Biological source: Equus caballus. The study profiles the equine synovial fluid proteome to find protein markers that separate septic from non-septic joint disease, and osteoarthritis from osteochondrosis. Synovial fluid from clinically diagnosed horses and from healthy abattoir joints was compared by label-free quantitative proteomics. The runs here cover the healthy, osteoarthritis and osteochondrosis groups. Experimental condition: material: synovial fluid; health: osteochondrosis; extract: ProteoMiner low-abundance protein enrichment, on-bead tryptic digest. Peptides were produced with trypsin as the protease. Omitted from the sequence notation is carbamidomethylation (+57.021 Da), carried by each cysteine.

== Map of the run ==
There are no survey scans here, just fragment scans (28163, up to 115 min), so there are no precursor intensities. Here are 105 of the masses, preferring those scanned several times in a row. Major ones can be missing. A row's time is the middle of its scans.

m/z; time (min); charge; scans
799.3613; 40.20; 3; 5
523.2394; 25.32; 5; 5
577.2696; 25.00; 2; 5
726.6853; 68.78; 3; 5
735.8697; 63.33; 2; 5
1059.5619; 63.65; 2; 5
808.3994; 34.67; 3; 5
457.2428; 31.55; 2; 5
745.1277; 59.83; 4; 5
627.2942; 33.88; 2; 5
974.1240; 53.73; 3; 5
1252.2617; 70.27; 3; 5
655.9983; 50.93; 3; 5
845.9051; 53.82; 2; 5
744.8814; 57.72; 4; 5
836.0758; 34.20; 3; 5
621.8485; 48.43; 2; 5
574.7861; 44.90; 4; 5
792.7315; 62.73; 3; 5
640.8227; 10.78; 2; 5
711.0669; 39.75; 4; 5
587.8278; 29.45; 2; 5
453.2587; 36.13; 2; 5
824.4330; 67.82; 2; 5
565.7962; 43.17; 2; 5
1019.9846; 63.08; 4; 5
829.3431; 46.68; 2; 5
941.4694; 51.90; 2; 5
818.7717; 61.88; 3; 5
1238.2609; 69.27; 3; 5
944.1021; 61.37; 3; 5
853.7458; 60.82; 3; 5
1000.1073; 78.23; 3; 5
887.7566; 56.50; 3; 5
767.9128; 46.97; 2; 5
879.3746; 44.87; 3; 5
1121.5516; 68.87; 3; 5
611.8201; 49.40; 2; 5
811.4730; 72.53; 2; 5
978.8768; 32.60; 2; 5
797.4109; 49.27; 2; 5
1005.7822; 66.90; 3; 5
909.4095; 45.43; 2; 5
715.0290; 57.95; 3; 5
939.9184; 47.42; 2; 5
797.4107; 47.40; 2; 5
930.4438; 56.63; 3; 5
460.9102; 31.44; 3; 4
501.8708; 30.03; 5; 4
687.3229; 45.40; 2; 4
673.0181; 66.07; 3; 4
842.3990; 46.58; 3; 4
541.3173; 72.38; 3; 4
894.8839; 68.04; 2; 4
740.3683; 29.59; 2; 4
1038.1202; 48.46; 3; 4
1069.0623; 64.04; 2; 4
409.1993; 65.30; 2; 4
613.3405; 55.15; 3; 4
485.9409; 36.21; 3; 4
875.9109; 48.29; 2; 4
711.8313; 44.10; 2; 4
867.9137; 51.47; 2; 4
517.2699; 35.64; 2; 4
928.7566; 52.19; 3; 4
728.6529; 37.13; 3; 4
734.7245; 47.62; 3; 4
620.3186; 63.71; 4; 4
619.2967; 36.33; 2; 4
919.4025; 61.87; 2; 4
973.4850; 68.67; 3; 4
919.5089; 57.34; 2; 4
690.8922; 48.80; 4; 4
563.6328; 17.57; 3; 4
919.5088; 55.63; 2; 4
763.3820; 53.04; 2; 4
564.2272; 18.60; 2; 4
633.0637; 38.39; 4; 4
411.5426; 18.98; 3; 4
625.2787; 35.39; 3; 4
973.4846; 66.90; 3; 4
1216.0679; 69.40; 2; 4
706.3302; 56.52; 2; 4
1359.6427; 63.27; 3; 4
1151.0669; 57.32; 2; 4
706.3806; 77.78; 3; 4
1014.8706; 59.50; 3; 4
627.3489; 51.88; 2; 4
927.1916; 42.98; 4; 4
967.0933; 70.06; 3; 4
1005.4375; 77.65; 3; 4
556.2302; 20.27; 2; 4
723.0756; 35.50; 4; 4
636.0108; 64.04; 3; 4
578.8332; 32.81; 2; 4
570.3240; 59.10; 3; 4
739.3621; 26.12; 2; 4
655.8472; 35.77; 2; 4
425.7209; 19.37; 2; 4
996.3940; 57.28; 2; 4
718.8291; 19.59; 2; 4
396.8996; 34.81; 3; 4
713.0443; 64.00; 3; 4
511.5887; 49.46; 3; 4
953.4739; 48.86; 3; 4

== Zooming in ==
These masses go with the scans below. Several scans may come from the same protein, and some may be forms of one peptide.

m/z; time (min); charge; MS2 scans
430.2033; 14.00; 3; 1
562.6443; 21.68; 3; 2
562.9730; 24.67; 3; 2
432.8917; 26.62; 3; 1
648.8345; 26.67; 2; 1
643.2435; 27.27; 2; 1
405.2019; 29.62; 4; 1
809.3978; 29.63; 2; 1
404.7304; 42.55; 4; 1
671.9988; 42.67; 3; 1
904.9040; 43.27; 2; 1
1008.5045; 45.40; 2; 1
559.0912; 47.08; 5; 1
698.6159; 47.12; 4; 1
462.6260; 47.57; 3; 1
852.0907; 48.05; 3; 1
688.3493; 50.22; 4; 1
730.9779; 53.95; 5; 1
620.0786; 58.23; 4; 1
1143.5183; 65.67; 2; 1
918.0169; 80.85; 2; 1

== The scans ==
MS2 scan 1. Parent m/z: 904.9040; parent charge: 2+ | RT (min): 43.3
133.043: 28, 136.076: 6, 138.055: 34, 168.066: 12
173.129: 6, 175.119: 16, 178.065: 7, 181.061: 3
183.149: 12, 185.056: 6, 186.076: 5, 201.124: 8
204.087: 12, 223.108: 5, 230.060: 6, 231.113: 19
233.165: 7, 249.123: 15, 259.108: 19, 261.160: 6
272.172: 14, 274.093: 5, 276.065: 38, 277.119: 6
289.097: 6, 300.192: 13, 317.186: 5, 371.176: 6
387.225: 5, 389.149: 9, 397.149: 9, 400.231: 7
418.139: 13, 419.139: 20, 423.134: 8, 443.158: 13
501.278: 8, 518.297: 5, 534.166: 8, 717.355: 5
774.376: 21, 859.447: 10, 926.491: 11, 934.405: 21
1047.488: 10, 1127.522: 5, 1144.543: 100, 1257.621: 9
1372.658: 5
Proposed sequence: EFCDLPLCGSETQPR - confident, 99%
Marked peaks: y10 (1144.543) | int CD (276.065) | imm(C(cam)) (133.043) | y7 (774.376) | y8 (934.405) | b3-H2O (419.139) | b2-H2O (259.108) | y1 (175.119) | a2 (249.123) | y2 (272.172) | y9 (1047.488) | y11 (1257.621) | int CDL (389.149) | y4 (501.278) | b4-H2O (534.166) | int FCD (423.134) | y3 (400.231) | int PLC (371.176) | b2 (277.119) | y12 (1372.658) | y10-NH3 (1127.522) | y6 (717.355)

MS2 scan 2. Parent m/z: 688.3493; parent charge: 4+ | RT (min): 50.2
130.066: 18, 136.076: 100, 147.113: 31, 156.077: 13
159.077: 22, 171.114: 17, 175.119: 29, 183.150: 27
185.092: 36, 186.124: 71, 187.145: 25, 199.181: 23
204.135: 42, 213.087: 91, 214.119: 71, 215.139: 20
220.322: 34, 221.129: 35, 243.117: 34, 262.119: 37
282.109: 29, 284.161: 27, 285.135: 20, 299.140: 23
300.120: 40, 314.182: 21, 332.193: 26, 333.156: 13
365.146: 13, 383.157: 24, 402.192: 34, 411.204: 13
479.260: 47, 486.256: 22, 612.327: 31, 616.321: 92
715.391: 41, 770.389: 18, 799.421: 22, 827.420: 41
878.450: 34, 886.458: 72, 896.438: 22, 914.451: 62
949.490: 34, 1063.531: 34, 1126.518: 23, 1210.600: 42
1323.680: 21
Proposed sequence: MNRPLTGGSPDSTLLFNAYVHFQGK - confident, 99%
Marked peaks: imm(Y) (136.076) | y5 (616.321) | int PD (213.087) | a9 (886.458) | y2-H2O (186.124) | b9 (914.451) | y4 (479.260) | y2 (204.135) | y10 (1210.600) | y6 (715.391) | b8 (827.420) | int SPD (300.120) | int FN (262.119) | int SP (185.092) | b3 (402.192) | y8 (949.490) | y9 (1063.531) | y7 (878.450) | y1 (147.113) | b5 (612.327) | int SPD-H2O (282.109) | y3 (332.193) | int LT-CO (187.145) | b9-H2O (896.438) | a8 (799.421) | int TG (159.077) | y11 (1323.680) | y3-H2O (314.182) | int HF (285.135) | int LT (215.139) | b7 (770.389) | int FNA (333.156)

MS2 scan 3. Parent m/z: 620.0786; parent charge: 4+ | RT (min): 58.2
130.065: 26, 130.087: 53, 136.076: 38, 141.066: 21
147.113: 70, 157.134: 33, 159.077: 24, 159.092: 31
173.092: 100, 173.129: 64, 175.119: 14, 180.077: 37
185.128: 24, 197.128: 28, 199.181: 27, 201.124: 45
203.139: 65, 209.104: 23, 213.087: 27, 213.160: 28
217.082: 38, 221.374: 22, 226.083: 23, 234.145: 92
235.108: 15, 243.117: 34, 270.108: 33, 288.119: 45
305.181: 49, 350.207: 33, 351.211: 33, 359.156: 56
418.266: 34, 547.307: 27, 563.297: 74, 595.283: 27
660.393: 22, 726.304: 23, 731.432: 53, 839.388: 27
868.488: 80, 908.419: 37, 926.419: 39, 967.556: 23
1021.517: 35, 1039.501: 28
Proposed sequence: SKDHEELSLLASEAVHAIEIASK - confident, 99%
Marked peaks: y2 (234.145) | y8 (868.488) | y1 (147.113) | int ASEA (359.156) | y1-NH3 (130.087) | y7 (731.432) | y3 (305.181) | int ASE (288.119) | y4-NH3 2+ (201.124) | b8 (926.419) | int SE (217.082) | b19-H2O 2+ (1021.517) | y4 (418.266) | int ASE-H2O (270.108) | int LA-CO (157.134) | b9 (1039.501) | b7 (839.388) | y5 (547.307) | int AS (159.077) | int LA (185.128) | int HA (209.104) | y9 (967.556) | b6 (726.304) | y6 (660.393) | int AS-H2O (141.066)

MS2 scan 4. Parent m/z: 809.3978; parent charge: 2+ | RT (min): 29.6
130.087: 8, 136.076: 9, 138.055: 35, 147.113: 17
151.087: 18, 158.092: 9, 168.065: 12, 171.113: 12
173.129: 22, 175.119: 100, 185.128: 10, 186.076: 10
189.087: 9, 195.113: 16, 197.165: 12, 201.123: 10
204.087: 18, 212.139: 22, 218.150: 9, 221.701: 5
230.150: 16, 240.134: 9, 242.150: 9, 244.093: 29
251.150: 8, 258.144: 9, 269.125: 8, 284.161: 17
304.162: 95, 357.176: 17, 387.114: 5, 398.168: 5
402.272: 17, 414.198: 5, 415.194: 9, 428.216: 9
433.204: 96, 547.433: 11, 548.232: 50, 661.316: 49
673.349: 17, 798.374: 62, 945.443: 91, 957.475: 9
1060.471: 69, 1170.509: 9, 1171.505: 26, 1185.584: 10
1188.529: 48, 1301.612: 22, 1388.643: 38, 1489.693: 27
Proposed sequence: KTSLQDFHLDEER - confident, 99%
Marked peaks: y1 (175.119) | y3 (433.204) | y2 (304.162) | y7 (945.443) | y8 (1060.471) | y6 (798.374) | y4 (548.232) | y5 (661.316) | y9 (1188.529) | y11 (1388.643) | int QD (244.093) | y12 (1489.693) | y9-NH3 (1171.505) | int SL-CO (173.129) | b2-H2O (212.139) | y10 (1301.612) | b6 (673.349) | int LQD (357.176) | b2 (230.150) | b10 (1185.584) | int SL (201.123) | int TS (189.087) | int LQ (242.150) | b8 (957.475) | y1-NH3 (158.092) | y9-H2O (1170.509) | y3-H2O (415.194) | int HL (251.150)

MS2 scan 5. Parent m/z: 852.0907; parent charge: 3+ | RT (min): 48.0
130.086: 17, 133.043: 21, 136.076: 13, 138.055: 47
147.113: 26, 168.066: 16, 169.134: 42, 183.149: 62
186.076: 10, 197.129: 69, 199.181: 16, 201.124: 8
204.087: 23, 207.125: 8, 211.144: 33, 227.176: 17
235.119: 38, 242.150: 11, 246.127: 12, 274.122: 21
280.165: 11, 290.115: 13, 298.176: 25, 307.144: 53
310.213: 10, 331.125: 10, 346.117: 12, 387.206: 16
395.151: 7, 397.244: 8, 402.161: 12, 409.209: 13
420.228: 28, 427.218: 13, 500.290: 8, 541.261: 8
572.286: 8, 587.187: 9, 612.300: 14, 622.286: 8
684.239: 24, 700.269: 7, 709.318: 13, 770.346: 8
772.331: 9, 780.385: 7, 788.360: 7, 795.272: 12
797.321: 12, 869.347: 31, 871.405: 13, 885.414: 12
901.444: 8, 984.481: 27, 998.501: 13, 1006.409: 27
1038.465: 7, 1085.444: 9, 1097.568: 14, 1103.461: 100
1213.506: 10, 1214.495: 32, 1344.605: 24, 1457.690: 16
Proposed sequence: VPLSENACLLLIQPHCSSDLCK - confident, 99%
Marked peaks: y9 (1103.461) | b2 (197.129) | int PL-CO (183.149) | y2 (307.144) | a2 (169.134) | int PH (235.119) | int PL (211.144) | y10-NH3 (1214.495) | y7 (869.347) | y3 (420.228) | b9 (984.481) | y8 (1006.409) | y1 (147.113) | int PLS (298.176) | int PHCSSD (684.239) | y11 (1344.605) | imm(C(cam)) (133.043) | int CL (274.122) | y1-NH3 (130.086) | int LL (227.176) | int LL-CO (199.181) | int CLL (387.206) | y12 (1457.690) | b10 (1097.568) | int PLSENA (612.300) | int PLSE (427.218) | y6 (709.318) | b8 (871.405) | y2-NH3 (290.115) | int NAC (346.117) | int CL-CO (246.127) | int SENA (402.161) | int PLS-H2O (280.165) | int IQ (242.150) | y10-H2O (1213.506) | b3 (310.213) | int SEN (331.125) | y9-H2O (1085.444) | b4 (397.244) | y5 (622.286) | int PLSEN (541.261) | int PH-CO (207.125) | int CLLL (500.290) | int LS (201.124) | int PHC (395.151)

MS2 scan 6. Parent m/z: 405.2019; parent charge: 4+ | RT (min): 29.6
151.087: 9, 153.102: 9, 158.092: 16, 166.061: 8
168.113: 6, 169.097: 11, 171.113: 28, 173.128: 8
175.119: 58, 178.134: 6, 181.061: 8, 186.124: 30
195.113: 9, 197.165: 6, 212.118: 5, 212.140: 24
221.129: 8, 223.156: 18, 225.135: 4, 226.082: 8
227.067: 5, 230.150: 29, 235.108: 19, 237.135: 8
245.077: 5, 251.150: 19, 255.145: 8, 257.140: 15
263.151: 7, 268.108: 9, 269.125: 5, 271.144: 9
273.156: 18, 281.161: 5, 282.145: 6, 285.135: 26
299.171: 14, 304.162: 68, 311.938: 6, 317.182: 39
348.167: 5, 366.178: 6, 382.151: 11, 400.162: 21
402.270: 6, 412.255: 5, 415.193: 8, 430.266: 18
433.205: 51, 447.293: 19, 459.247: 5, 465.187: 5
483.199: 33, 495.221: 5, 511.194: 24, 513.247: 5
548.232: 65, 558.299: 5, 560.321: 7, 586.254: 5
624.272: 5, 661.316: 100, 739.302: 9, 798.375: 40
Same neutral mass as scan 4, in a different charge state and at about the same time. The peaks in common include scan 4's b2, y1, y2, y3, y4, y5 and y6.
Proposed sequence: KTSLQDFHLDEER - confident, 99%
Marked peaks: y5 (661.316) | y2 (304.162) | y4 (548.232) | y1 (175.119) | y3 (433.205) | y6 (798.375) | b3 (317.182) | b2 (230.150) | int FH (285.135) | b2-H2O (212.140) | int DFH (400.162) | int HL (251.150) | int HL-CO (223.156) | b4 (430.266) | y1-NH3 (158.092) | int FH-CO (257.140) | b3-H2O (299.171) | y3-H2O (415.193) | int HLD (366.178) | a4 (402.270) | int DE (245.077) | int HLDE (495.221) | int DFHL (513.247) | b4-H2O (412.255) | y9-NH3 2+ (586.254) | int DE-H2O (227.067)

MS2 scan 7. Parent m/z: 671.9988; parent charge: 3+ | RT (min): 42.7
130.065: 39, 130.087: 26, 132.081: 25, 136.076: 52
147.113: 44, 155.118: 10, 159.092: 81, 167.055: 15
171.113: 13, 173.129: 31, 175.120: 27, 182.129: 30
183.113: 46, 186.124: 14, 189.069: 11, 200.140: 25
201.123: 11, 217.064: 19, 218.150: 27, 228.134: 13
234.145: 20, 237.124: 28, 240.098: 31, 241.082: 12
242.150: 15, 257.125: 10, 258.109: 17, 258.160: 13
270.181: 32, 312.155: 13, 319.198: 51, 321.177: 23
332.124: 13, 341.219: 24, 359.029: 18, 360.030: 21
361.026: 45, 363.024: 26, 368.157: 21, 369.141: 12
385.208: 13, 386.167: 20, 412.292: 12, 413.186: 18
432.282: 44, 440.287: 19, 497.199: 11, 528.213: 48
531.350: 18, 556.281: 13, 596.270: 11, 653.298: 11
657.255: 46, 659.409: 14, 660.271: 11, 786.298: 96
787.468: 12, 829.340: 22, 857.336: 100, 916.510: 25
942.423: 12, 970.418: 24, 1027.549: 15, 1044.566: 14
Proposed sequence: M[Oxidation]S[Dehydrated]PVDEEALQEQQVLTAK - tentative, 55%; or M[Oxidation]SPVD[Dehydrated]EEALQEQQVLTAK - doubtful, 25%
Same sequence; the site is what is uncertain.
Marked peaks, taking the likeliest candidate: b8 (857.336) | b7 (786.298) | y3 (319.198) | b5 (528.213) | b6 (657.255) | y1 (147.113) | y4 (432.282) | int QE-H2O (240.098) | y2 (218.150) | y1-NH3 (130.087) | y2-H2O (200.140) | y8 (916.510) | int QVL (341.219) | b9 (970.418) | a8 (829.340) | int QEQ-H2O (368.157) | int QEQ (386.167) | b2 (217.064) | y5 (531.350) | b4 (413.186) | int QE (258.109) | int LQ (242.150) | y9-NH3 (1027.549) | y6 (659.409) | y9 (1044.566) | int QV (228.134) | int PVD (312.155) | a9 (942.423) | y7 (787.468) | y2-NH3 (201.123) | a2 (189.069) | int QQ (257.125)

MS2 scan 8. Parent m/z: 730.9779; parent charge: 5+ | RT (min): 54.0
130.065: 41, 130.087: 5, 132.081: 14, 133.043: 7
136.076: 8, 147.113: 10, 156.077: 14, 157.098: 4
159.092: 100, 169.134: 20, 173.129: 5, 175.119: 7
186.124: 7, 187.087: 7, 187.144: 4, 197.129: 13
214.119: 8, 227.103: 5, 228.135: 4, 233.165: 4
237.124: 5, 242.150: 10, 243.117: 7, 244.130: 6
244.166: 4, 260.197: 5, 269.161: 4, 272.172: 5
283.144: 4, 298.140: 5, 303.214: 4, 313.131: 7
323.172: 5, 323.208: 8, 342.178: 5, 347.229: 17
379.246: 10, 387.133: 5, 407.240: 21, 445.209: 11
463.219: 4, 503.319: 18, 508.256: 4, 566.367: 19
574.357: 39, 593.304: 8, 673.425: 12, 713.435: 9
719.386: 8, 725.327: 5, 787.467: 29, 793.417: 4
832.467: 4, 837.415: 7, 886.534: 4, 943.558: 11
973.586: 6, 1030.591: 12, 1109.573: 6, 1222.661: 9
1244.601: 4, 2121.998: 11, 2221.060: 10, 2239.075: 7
Proposed sequence: LGVHPLSCHGWILGEHGDSSVPVWSGVNVAGVSLK - fairly confident, 90%
Marked peaks: imm(W) (159.092) | y6 (574.357) | y8 (787.467) | b4 (407.240) | int VP-CO (169.134) | y5 (503.319) | y3 (347.229) | int VP (197.129) | y7 (673.425) | y11 (1030.591) | y10 (943.558) | b20-H2O (2121.998) | b21-H2O (2221.060) | y1 (147.113) | a4 (379.246) | int VN (214.119) | int VN-CO (186.124) | imm(C(cam)) (133.043) | b21 (2239.075) | int SGV (244.130) | int NVAG (342.178) | y1-NH3 (130.087) | y2 (260.197) | int GV (157.098) | y9 (886.534) | int VAG (228.135) | b11 (1244.601)

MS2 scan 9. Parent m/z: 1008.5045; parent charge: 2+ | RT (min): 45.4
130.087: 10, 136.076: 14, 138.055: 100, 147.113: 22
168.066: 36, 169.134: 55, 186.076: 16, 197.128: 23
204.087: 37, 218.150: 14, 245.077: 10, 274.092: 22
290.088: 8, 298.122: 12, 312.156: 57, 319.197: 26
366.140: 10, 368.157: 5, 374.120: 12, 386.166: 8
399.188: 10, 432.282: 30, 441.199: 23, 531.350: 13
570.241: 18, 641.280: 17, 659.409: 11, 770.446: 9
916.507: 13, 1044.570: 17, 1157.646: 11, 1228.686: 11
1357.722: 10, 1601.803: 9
Proposed sequence: MSPVDEEALQEQQVLTAK - confident, 99%
Marked peaks: int PVD (312.156) | y4 (432.282) | y3 (319.197) | int PVDE (441.199) | y1 (147.113) | int PVDEE (570.241) | y9 (1044.570) | int PVDEEA (641.280) | y2 (218.150) | y8 (916.507) | y5 (531.350) | int DEE (374.120) | b3-H2O (298.122) | y11 (1228.686) | y6 (659.409) | y10 (1157.646) | int SPVD (399.188) | y12 (1357.722) | y1-NH3 (130.087) | y14 (1601.803) | y7-NH3 (770.446) | int QEQ (386.166) | int QEQ-H2O (368.157)

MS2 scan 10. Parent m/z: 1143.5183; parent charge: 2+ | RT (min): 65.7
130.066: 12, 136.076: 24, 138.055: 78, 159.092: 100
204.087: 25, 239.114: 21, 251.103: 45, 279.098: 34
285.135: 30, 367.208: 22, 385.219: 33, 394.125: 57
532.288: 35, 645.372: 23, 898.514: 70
Proposed sequence: DYDWTSELCSMPGVIFHTK - fairly confident, 90%
Marked peaks: imm(W) (159.092) | y8 (898.514) | b3 (394.125) | a2 (251.103) | y4 (532.288) | b2 (279.098) | y3 (385.219) | int FH (285.135) | imm(Y) (136.076) | y5 (645.372) | y3-H2O (367.208) | int HT (239.114)

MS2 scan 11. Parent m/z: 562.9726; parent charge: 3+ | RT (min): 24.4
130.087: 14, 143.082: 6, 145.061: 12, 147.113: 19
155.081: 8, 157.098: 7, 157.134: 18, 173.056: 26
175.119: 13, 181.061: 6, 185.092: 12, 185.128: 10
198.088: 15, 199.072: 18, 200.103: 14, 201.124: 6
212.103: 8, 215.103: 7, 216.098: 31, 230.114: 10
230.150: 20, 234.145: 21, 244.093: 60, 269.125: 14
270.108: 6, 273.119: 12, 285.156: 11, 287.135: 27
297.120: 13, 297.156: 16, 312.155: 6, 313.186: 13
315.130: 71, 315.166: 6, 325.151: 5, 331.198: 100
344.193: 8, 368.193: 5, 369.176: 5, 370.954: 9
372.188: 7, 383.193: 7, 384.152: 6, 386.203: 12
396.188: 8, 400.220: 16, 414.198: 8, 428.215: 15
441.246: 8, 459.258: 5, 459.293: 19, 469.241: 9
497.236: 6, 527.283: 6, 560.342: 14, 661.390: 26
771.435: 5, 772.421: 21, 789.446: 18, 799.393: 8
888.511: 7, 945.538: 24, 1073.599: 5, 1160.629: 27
Proposed sequence: VN[Deamidated]GAAISQGVQTTKPSK - confident, 98%
Marked peaks: y3 (331.198) | int N[Deamidated]GAA (315.130) | int N[Deamidated]GA (244.093) | int SQ (216.098) | y11 (1160.629) | y6 (661.390) | int N[Deamidated]G (173.056) | y9 (945.538) | y7-NH3 (772.421) | y2 (234.145) | y4 2+ (230.150) | y4 (459.293) | y1 (147.113) | y7 (789.446) | int AI-CO (157.134) | int AISQ (400.220) | int SQ-H2O (198.088) | int GAA (200.103) | y5 (560.342) | y1-NH3 (130.087) | y3-H2O (313.186) | int SQG (273.119) | int N[Deamidated]G-CO (145.061) | int PS (185.092) | a5 (386.203) | int QGV (285.156) | int AI (185.128) | int QT (230.114) | b5 (414.198) | int QT-H2O (212.103) | b5-H2O (396.188) | b9 (799.393) | b2 (215.103) | y8 (888.511) | int SQGV (372.188) | y3-H2O 2+ (157.098) | int IS (201.124) | int AA (143.082) | b6 (527.283) | b4-H2O (325.151) | y7-H2O (771.435) | y10 (1073.599) | int QTTK (459.258)

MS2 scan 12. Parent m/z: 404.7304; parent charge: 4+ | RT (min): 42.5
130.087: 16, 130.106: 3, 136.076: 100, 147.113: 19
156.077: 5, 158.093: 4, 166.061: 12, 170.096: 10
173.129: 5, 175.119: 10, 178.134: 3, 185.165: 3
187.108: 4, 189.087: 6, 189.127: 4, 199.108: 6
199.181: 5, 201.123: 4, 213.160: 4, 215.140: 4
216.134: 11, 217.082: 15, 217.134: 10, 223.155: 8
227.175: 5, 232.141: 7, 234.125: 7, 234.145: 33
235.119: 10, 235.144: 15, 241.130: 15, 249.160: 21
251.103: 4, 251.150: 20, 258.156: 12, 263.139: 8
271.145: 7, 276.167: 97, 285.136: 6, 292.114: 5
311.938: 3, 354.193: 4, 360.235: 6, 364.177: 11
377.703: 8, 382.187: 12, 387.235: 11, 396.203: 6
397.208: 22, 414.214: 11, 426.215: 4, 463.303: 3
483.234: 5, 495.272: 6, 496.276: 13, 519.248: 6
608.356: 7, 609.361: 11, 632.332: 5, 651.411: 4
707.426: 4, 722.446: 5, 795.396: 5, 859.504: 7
Proposed sequence: VYIHPFHLLVYSK - confident, 99%
Marked peaks: imm(Y) (136.076) | y2 (234.145) | y3 (397.208) | y1 (147.113) | y1-NH3 (130.087) | a2 (235.144) | y4 (496.276) | int HPF (382.187) | y2-H2O (216.134) | y5 (609.361) | int YIH (414.214) | b2 (263.139) | y7 (859.504) | int PFHLL (608.356) | b4-H2O (495.272) | y3 2+ (199.108) | int HPFH (519.248) | y6 (722.446) | int PFHLLV (707.426) | int HLLV (463.303)

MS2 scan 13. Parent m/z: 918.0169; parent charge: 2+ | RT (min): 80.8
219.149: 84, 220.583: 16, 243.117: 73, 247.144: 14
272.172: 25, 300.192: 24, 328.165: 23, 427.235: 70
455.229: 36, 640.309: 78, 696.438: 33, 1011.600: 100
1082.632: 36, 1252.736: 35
Proposed sequence: [Gln->pyro-Glu]-QPFVQGLAPFAPITLPR - fairly confident, 90%
Marked peaks: y9 (1011.600) | int FV-CO (219.149) | b6 (640.309) | a4 (427.235) | y10 (1082.632) | b4 (455.229) | y12 (1252.736) | y6 (696.438) | y2 (272.172) | a3 (328.165) | int FV (247.144)

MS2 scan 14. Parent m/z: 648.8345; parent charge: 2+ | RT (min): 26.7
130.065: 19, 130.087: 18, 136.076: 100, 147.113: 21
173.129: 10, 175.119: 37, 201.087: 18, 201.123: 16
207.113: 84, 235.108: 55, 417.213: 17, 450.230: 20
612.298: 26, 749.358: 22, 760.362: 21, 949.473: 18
Proposed sequence: AYISIHSYSQK - confident, 99%
Marked peaks: imm(Y) (136.076) | a2 (207.113) | b2 (235.108) | y5 (612.298) | y6 (749.358) | y1 (147.113) | y1-NH3 (130.087) | y8 (949.473) | b4-H2O (417.213) | int IS (201.123) | int IS-CO (173.129)

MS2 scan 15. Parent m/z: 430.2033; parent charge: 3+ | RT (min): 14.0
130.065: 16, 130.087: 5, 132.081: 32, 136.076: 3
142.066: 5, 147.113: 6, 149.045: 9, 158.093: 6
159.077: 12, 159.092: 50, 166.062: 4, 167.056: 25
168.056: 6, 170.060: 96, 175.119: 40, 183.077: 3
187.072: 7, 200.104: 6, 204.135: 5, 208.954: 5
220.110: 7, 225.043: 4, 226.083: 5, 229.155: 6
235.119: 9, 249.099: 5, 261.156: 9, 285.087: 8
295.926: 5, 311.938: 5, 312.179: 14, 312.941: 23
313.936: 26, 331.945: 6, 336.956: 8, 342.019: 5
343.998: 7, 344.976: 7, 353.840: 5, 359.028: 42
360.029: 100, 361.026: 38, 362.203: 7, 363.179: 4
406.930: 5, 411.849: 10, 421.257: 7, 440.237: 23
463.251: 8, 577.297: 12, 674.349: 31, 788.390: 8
Proposed sequence: WDAQNPHQHR - confident, 99%
Marked peaks: imm(W) (159.092) | y1 (175.119) | y5 (674.349) | y3 (440.237) | y2 (312.179) | y4 (577.297) | y6 (788.390) | y1-NH3 (158.093) | int PHQ (363.179)

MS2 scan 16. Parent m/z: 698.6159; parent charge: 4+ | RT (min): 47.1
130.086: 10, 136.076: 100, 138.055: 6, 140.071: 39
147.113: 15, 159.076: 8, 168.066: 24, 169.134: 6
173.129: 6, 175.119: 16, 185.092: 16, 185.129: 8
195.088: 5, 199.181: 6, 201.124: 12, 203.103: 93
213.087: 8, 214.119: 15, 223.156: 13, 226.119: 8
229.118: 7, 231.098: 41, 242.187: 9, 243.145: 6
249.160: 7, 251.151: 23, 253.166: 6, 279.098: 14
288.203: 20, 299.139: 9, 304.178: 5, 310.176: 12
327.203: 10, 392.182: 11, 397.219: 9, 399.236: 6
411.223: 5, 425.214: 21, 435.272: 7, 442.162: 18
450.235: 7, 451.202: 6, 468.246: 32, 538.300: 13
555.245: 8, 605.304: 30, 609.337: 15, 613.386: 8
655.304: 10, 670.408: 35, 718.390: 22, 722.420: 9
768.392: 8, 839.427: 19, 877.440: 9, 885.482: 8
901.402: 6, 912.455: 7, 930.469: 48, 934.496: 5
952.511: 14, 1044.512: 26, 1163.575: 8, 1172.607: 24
Proposed sequence: TESSIHLALYYDLIKNPDIHGTYK - confident, 99%
Marked peaks: imm(Y) (136.076) | a2 (203.103) | y8 (930.469) | b2 (231.098) | y4 (468.246) | y5 (605.304) | y9 (1044.512) | y10 (1172.607) | int IH (251.151) | y6 (718.390) | int SSIH (425.214) | b8 (839.427) | int YYD (442.162) | y1 (147.113) | int YD (279.098) | b9 (952.511) | int IH-CO (223.156) | int SI (201.124) | y2 (310.176) | int YDL (392.182) | y1-NH3 (130.086) | b6 (655.304) | int IK (242.187) | b2-H2O (213.087) | b7 (768.392) | int GT (159.076) | int LYYD (555.245) | int LA (185.129) | y4-H2O (450.235) | y8-H2O (912.455) | int IHLA (435.272) | int DL (229.118) | int KN (243.145) | int SI-CO (173.129) | int HG (195.088) | y3 (411.223) | b9-H2O (934.496)

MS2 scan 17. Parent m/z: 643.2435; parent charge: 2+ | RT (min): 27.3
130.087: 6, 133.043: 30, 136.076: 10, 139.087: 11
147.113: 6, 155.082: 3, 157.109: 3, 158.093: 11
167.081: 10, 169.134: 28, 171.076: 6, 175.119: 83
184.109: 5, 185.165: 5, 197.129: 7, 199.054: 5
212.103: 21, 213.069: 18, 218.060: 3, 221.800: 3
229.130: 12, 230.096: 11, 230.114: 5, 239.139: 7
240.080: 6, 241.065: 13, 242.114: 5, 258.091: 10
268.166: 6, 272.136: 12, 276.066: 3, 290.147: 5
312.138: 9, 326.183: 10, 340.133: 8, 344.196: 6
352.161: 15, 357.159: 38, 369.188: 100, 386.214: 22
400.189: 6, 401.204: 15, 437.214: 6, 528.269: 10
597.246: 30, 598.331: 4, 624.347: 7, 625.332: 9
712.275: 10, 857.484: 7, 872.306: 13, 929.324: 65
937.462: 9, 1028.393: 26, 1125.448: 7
Proposed sequence: CPVGCDCFDR - confident, 99%
Marked peaks: y1 (175.119) | y7 (929.324) | b3 (357.159) | y4 (597.246) | a1 (133.043) | int PV-CO (169.134) | y8 (1028.393) | y6 (872.306) | y2-H2O (272.136) | y1-NH3 (158.093) | a2 (230.096) | b2 (258.091) | y5 (712.275) | y9 (1125.448) | int PV (197.129) | b2-H2O (240.080) | y3 (437.214) | y2 (290.147) | int GC (218.060) | int CD (276.066) | y1-H2O (157.109)

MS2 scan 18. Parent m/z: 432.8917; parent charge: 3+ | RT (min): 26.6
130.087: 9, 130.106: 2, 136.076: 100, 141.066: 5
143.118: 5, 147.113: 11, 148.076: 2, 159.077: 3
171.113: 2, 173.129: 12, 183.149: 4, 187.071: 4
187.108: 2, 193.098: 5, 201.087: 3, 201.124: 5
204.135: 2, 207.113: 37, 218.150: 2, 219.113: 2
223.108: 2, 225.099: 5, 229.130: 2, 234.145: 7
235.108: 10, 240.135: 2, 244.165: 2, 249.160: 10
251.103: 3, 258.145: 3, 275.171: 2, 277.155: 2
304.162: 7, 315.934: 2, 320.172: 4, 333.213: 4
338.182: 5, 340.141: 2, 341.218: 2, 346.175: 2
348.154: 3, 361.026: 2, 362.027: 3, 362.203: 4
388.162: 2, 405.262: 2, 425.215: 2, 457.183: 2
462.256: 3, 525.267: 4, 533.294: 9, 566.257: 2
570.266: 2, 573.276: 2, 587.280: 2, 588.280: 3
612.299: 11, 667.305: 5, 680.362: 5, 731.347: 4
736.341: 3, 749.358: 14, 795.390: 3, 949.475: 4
Same neutral mass as scan 14, in a different charge state and at about the same time. Recurring here: scan 14's b2, y1, y5, y6 and y8.
Proposed sequence: AYISIHSYSQK - confident, 99%
Marked peaks: imm(Y) (136.076) | a2 (207.113) | y6 (749.358) | int IS-CO (173.129) | y5 (612.299) | y1 (147.113) | int YI-CO (249.160) | b2 (235.108) | y1-NH3 (130.087) | int SIH (338.182) | int IS (201.124) | int HS (225.099) | int SIH-H2O (320.172) | y8 (949.475) | y3 (362.203) | y4 (525.267) | y6-H2O (731.347) | y2-NH3 (258.145) | int SY (251.103) | int SY-CO (223.108) | int YI (277.155) | y2 (275.171) | int SIHS (425.215) | int HSY (388.162)
Probable co-eluting peptide: ADFAEVSK, 2+, precursor 433.72. Ions: b2 (187.071) | y2 (234.145) | y3 (333.213) | y4 (462.256) | y5 (533.294) | y6 (680.362) | y7 (795.390)

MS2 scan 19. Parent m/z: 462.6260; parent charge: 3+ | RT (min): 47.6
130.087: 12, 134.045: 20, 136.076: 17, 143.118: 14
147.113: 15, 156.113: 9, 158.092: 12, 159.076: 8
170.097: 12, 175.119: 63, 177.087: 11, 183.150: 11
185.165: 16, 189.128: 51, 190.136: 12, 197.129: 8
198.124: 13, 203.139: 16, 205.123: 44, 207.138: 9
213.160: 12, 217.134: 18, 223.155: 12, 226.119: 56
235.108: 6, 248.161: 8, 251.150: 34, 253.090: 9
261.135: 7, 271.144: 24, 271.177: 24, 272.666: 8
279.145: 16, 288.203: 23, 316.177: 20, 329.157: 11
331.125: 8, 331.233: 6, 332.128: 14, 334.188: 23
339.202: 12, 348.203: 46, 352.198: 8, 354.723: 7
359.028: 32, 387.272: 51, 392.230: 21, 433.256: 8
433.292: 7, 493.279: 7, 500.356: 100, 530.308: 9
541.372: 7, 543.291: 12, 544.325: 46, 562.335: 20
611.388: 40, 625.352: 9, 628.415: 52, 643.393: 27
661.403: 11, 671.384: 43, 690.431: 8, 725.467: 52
Proposed sequence: PIHLTVPQLVLR - confident, 99%
Marked peaks: y4 (500.356) | y1 (175.119) | int PQ (226.119) | y6 (725.467) | y5 (628.415) | y3 (387.272) | b3 (348.203) | b5-H2O (544.325) | y5-NH3 (611.388) | int IH (251.150) | b6-H2O (643.393) | y2-NH3 (271.177) | int HLT-H2O (334.188) | y2 (288.203) | b5 (562.335) | int LV-CO (185.165) | int PQ-CO (198.124) | int LV (213.160) | y1-NH3 (158.092) | int PQL (339.202) | int IH-CO (223.155) | a2 (183.150) | b6 (661.403) | int VP (197.129) | b5-H2O 2+ (272.666) | int HLT (352.198) | y6-NH3 2+ (354.723)

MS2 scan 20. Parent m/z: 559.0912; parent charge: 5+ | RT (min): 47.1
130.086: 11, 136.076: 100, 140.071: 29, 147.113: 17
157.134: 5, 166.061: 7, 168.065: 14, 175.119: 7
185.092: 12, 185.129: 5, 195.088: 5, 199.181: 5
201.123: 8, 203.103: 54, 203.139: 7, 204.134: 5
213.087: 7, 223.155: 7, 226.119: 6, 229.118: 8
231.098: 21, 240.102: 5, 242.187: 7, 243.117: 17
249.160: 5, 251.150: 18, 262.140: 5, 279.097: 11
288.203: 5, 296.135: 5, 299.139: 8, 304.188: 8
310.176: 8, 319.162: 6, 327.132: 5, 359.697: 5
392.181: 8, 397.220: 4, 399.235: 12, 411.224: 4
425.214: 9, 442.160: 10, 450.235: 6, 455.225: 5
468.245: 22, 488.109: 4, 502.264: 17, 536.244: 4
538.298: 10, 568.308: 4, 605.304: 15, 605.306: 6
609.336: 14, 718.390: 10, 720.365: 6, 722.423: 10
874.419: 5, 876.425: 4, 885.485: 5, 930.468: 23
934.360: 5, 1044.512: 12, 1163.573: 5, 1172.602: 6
The same neutral mass as scan 16, in a different charge state and at about the same time. Recurring here: scan 16's y2, y3, y4, y5, y6, y8, y9 and y10.
Proposed sequence: TESSIHLALYYDLIKNPDIHGTYK - fairly confident, 90%
Marked peaks: imm(Y) (136.076) | a2 (203.103) | y8 (930.468) | y4 (468.245) | b2 (231.098) | int IH (251.150) | y1 (147.113) | y5 (605.304) | y9 (1044.512) | y1-NH3 (130.086) | int YD (279.097) | y6 (718.390) | int YYD (442.160) | int SSIH (425.214) | int YY-CO (299.139) | y2 (310.176) | int YDL (392.181) | int SI (201.123) | int DL (229.118) | int IH-CO (223.155) | int IK (242.187) | b2-H2O (213.087) | y4-H2O (450.235) | y10 (1172.602) | int LA-CO (157.134) | int KNPD (455.225) | int HG (195.088) | int YY (327.132) | int LA (185.129) | y6 2+ (359.697) | int HGT (296.135) | y3 (411.224)

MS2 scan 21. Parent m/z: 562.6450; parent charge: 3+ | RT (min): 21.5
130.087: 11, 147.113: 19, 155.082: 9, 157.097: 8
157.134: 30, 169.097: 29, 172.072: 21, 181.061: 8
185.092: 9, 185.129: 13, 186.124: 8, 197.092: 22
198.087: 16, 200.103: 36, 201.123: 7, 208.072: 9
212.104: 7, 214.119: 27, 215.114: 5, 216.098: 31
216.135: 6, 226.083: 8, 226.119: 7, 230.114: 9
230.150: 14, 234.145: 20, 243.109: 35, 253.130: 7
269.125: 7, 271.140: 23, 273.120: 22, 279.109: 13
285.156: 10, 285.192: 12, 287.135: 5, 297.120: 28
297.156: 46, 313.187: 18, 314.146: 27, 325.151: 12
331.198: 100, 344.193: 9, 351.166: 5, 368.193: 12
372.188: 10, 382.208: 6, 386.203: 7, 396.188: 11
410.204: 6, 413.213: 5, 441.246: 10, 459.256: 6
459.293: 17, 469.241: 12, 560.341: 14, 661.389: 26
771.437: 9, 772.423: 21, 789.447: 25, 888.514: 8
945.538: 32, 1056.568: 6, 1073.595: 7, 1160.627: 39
Against scan 11, this peptide measures about 0.98 Da lighter. Recurring here: that scan's y4 2+, y5, y6, y7, y8, y9, y10 and y11. Moved by the same mass: scan 11's b2 to 214.119, b5 to 413.213.
Proposed sequence: VNGAAISQGVQTTKPSK - confident, 99%
Marked peaks: y3 (331.198) | y11 (1160.627) | int GAA (200.103) | int NGA (243.109) | y9 (945.538) | int SQ (216.098) | int AI-CO (157.134) | b2 (214.119) | int NGAA (314.146) | y6 (661.389) | y7 (789.447) | b3 (271.140) | b2-NH3 (197.092) | int SQG (273.120) | int NG (172.072) | y7-NH3 (772.423) | y2 (234.145) | y1 (147.113) | y3-H2O (313.187) | y4 (459.293) | int SQ-H2O (198.087) | y5 (560.341) | y4 2+ (230.150) | int AI (185.129) | b4-NH3 (325.151) | y1-NH3 (130.087) | b5-NH3 (396.188) | int QGV (285.156) | int SQGV (372.188) | int PS (185.092) | int QT (230.114) | y7-H2O (771.437) | y8 (888.514) | y3-H2O 2+ (157.097) | a2 (186.124) | int ISQG (386.203) | int IS (201.123) | int QT-H2O (212.104) | b3-H2O (253.130) | y10 (1073.595) | y10-NH3 (1056.568) | int QTTK (459.256) | y2-H2O (216.135) | b5 (413.213)

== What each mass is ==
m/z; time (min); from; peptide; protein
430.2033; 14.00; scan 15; WDAQNPHQHR; MST1
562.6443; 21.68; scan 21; VNGAAISQGVQTTKPSK; IGL
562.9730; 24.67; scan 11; VN[Deamidated]GAAISQGVQTTKPSK; IGL
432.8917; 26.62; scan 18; AYISIHSYSQK; CPB2
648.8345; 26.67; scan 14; AYISIHSYSQK; CPB2
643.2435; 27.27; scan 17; CPVGCDCFDR; CPN2
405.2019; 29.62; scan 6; KTSLQDFHLDEER; SERPINF1
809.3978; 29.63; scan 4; KTSLQDFHLDEER; SERPINF1
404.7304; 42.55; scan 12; VYIHPFHLLVYSK; AGT
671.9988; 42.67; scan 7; M[Oxidation]S[Dehydrated]PVDEEALQEQQVLTAK (site uncertain); AGT
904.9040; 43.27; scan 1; EFCDLPLCGSETQPR; MST1
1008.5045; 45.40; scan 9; MSPVDEEALQEQQVLTAK; AGT
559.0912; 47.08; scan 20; TESSIHLALYYDLIKNPDIHGTYK; SERPINF1
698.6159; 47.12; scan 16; TESSIHLALYYDLIKNPDIHGTYK; SERPINF1
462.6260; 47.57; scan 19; PIHLTVPQLVLR; AGT
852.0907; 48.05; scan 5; VPLSENACLLLIQPHCSSDLCK; AGT
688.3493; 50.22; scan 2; MNRPLTGGSPDSTLLFNAYVHFQGK; AGT
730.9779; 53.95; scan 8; LGVHPLSCHGWILGEHGDSSVPVWSGVNVAGVSLK; LDHA
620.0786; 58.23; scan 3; SKDHEELSLLASEAVHAIEIASK; CPB2
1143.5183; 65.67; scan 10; DYDWTSELCSMPGVIFHTK; C-C motif chemokine (F6RLX6)
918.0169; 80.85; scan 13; [Gln->pyro-Glu]-QPFVQGLAPFAPITLPR; AGT

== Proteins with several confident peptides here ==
- Scans 1 and 15: 2 peptides of Hepatocyte growth factor-like protein (MST1, A0A9L0S9Z6). These scans cover residues 275-289 and 321-330 of its 725 residues.
- Scans 2, 5, 7, 9, 12, 13 and 19: 6 peptides of Angiotensinogen (AGT, F6W4R2). These scans cover residues 52-64, 92-109, 236-252, 279-303, 350-371 and 392-403 of its 499 residues.
- Scans 3, 14 and 18: 2 peptides of Carboxypeptidase B2 (CPB2, A0A5F5PLV2). These scans cover residues 305-315 and 327-349 of its 459 residues.
- Scans 4, 6, 16 and 20: 2 peptides of Serpin family F member 1 (SERPINF1, A0A9L0TIY3). These scans cover residues 109-132 and 234-246 of its 426 residues.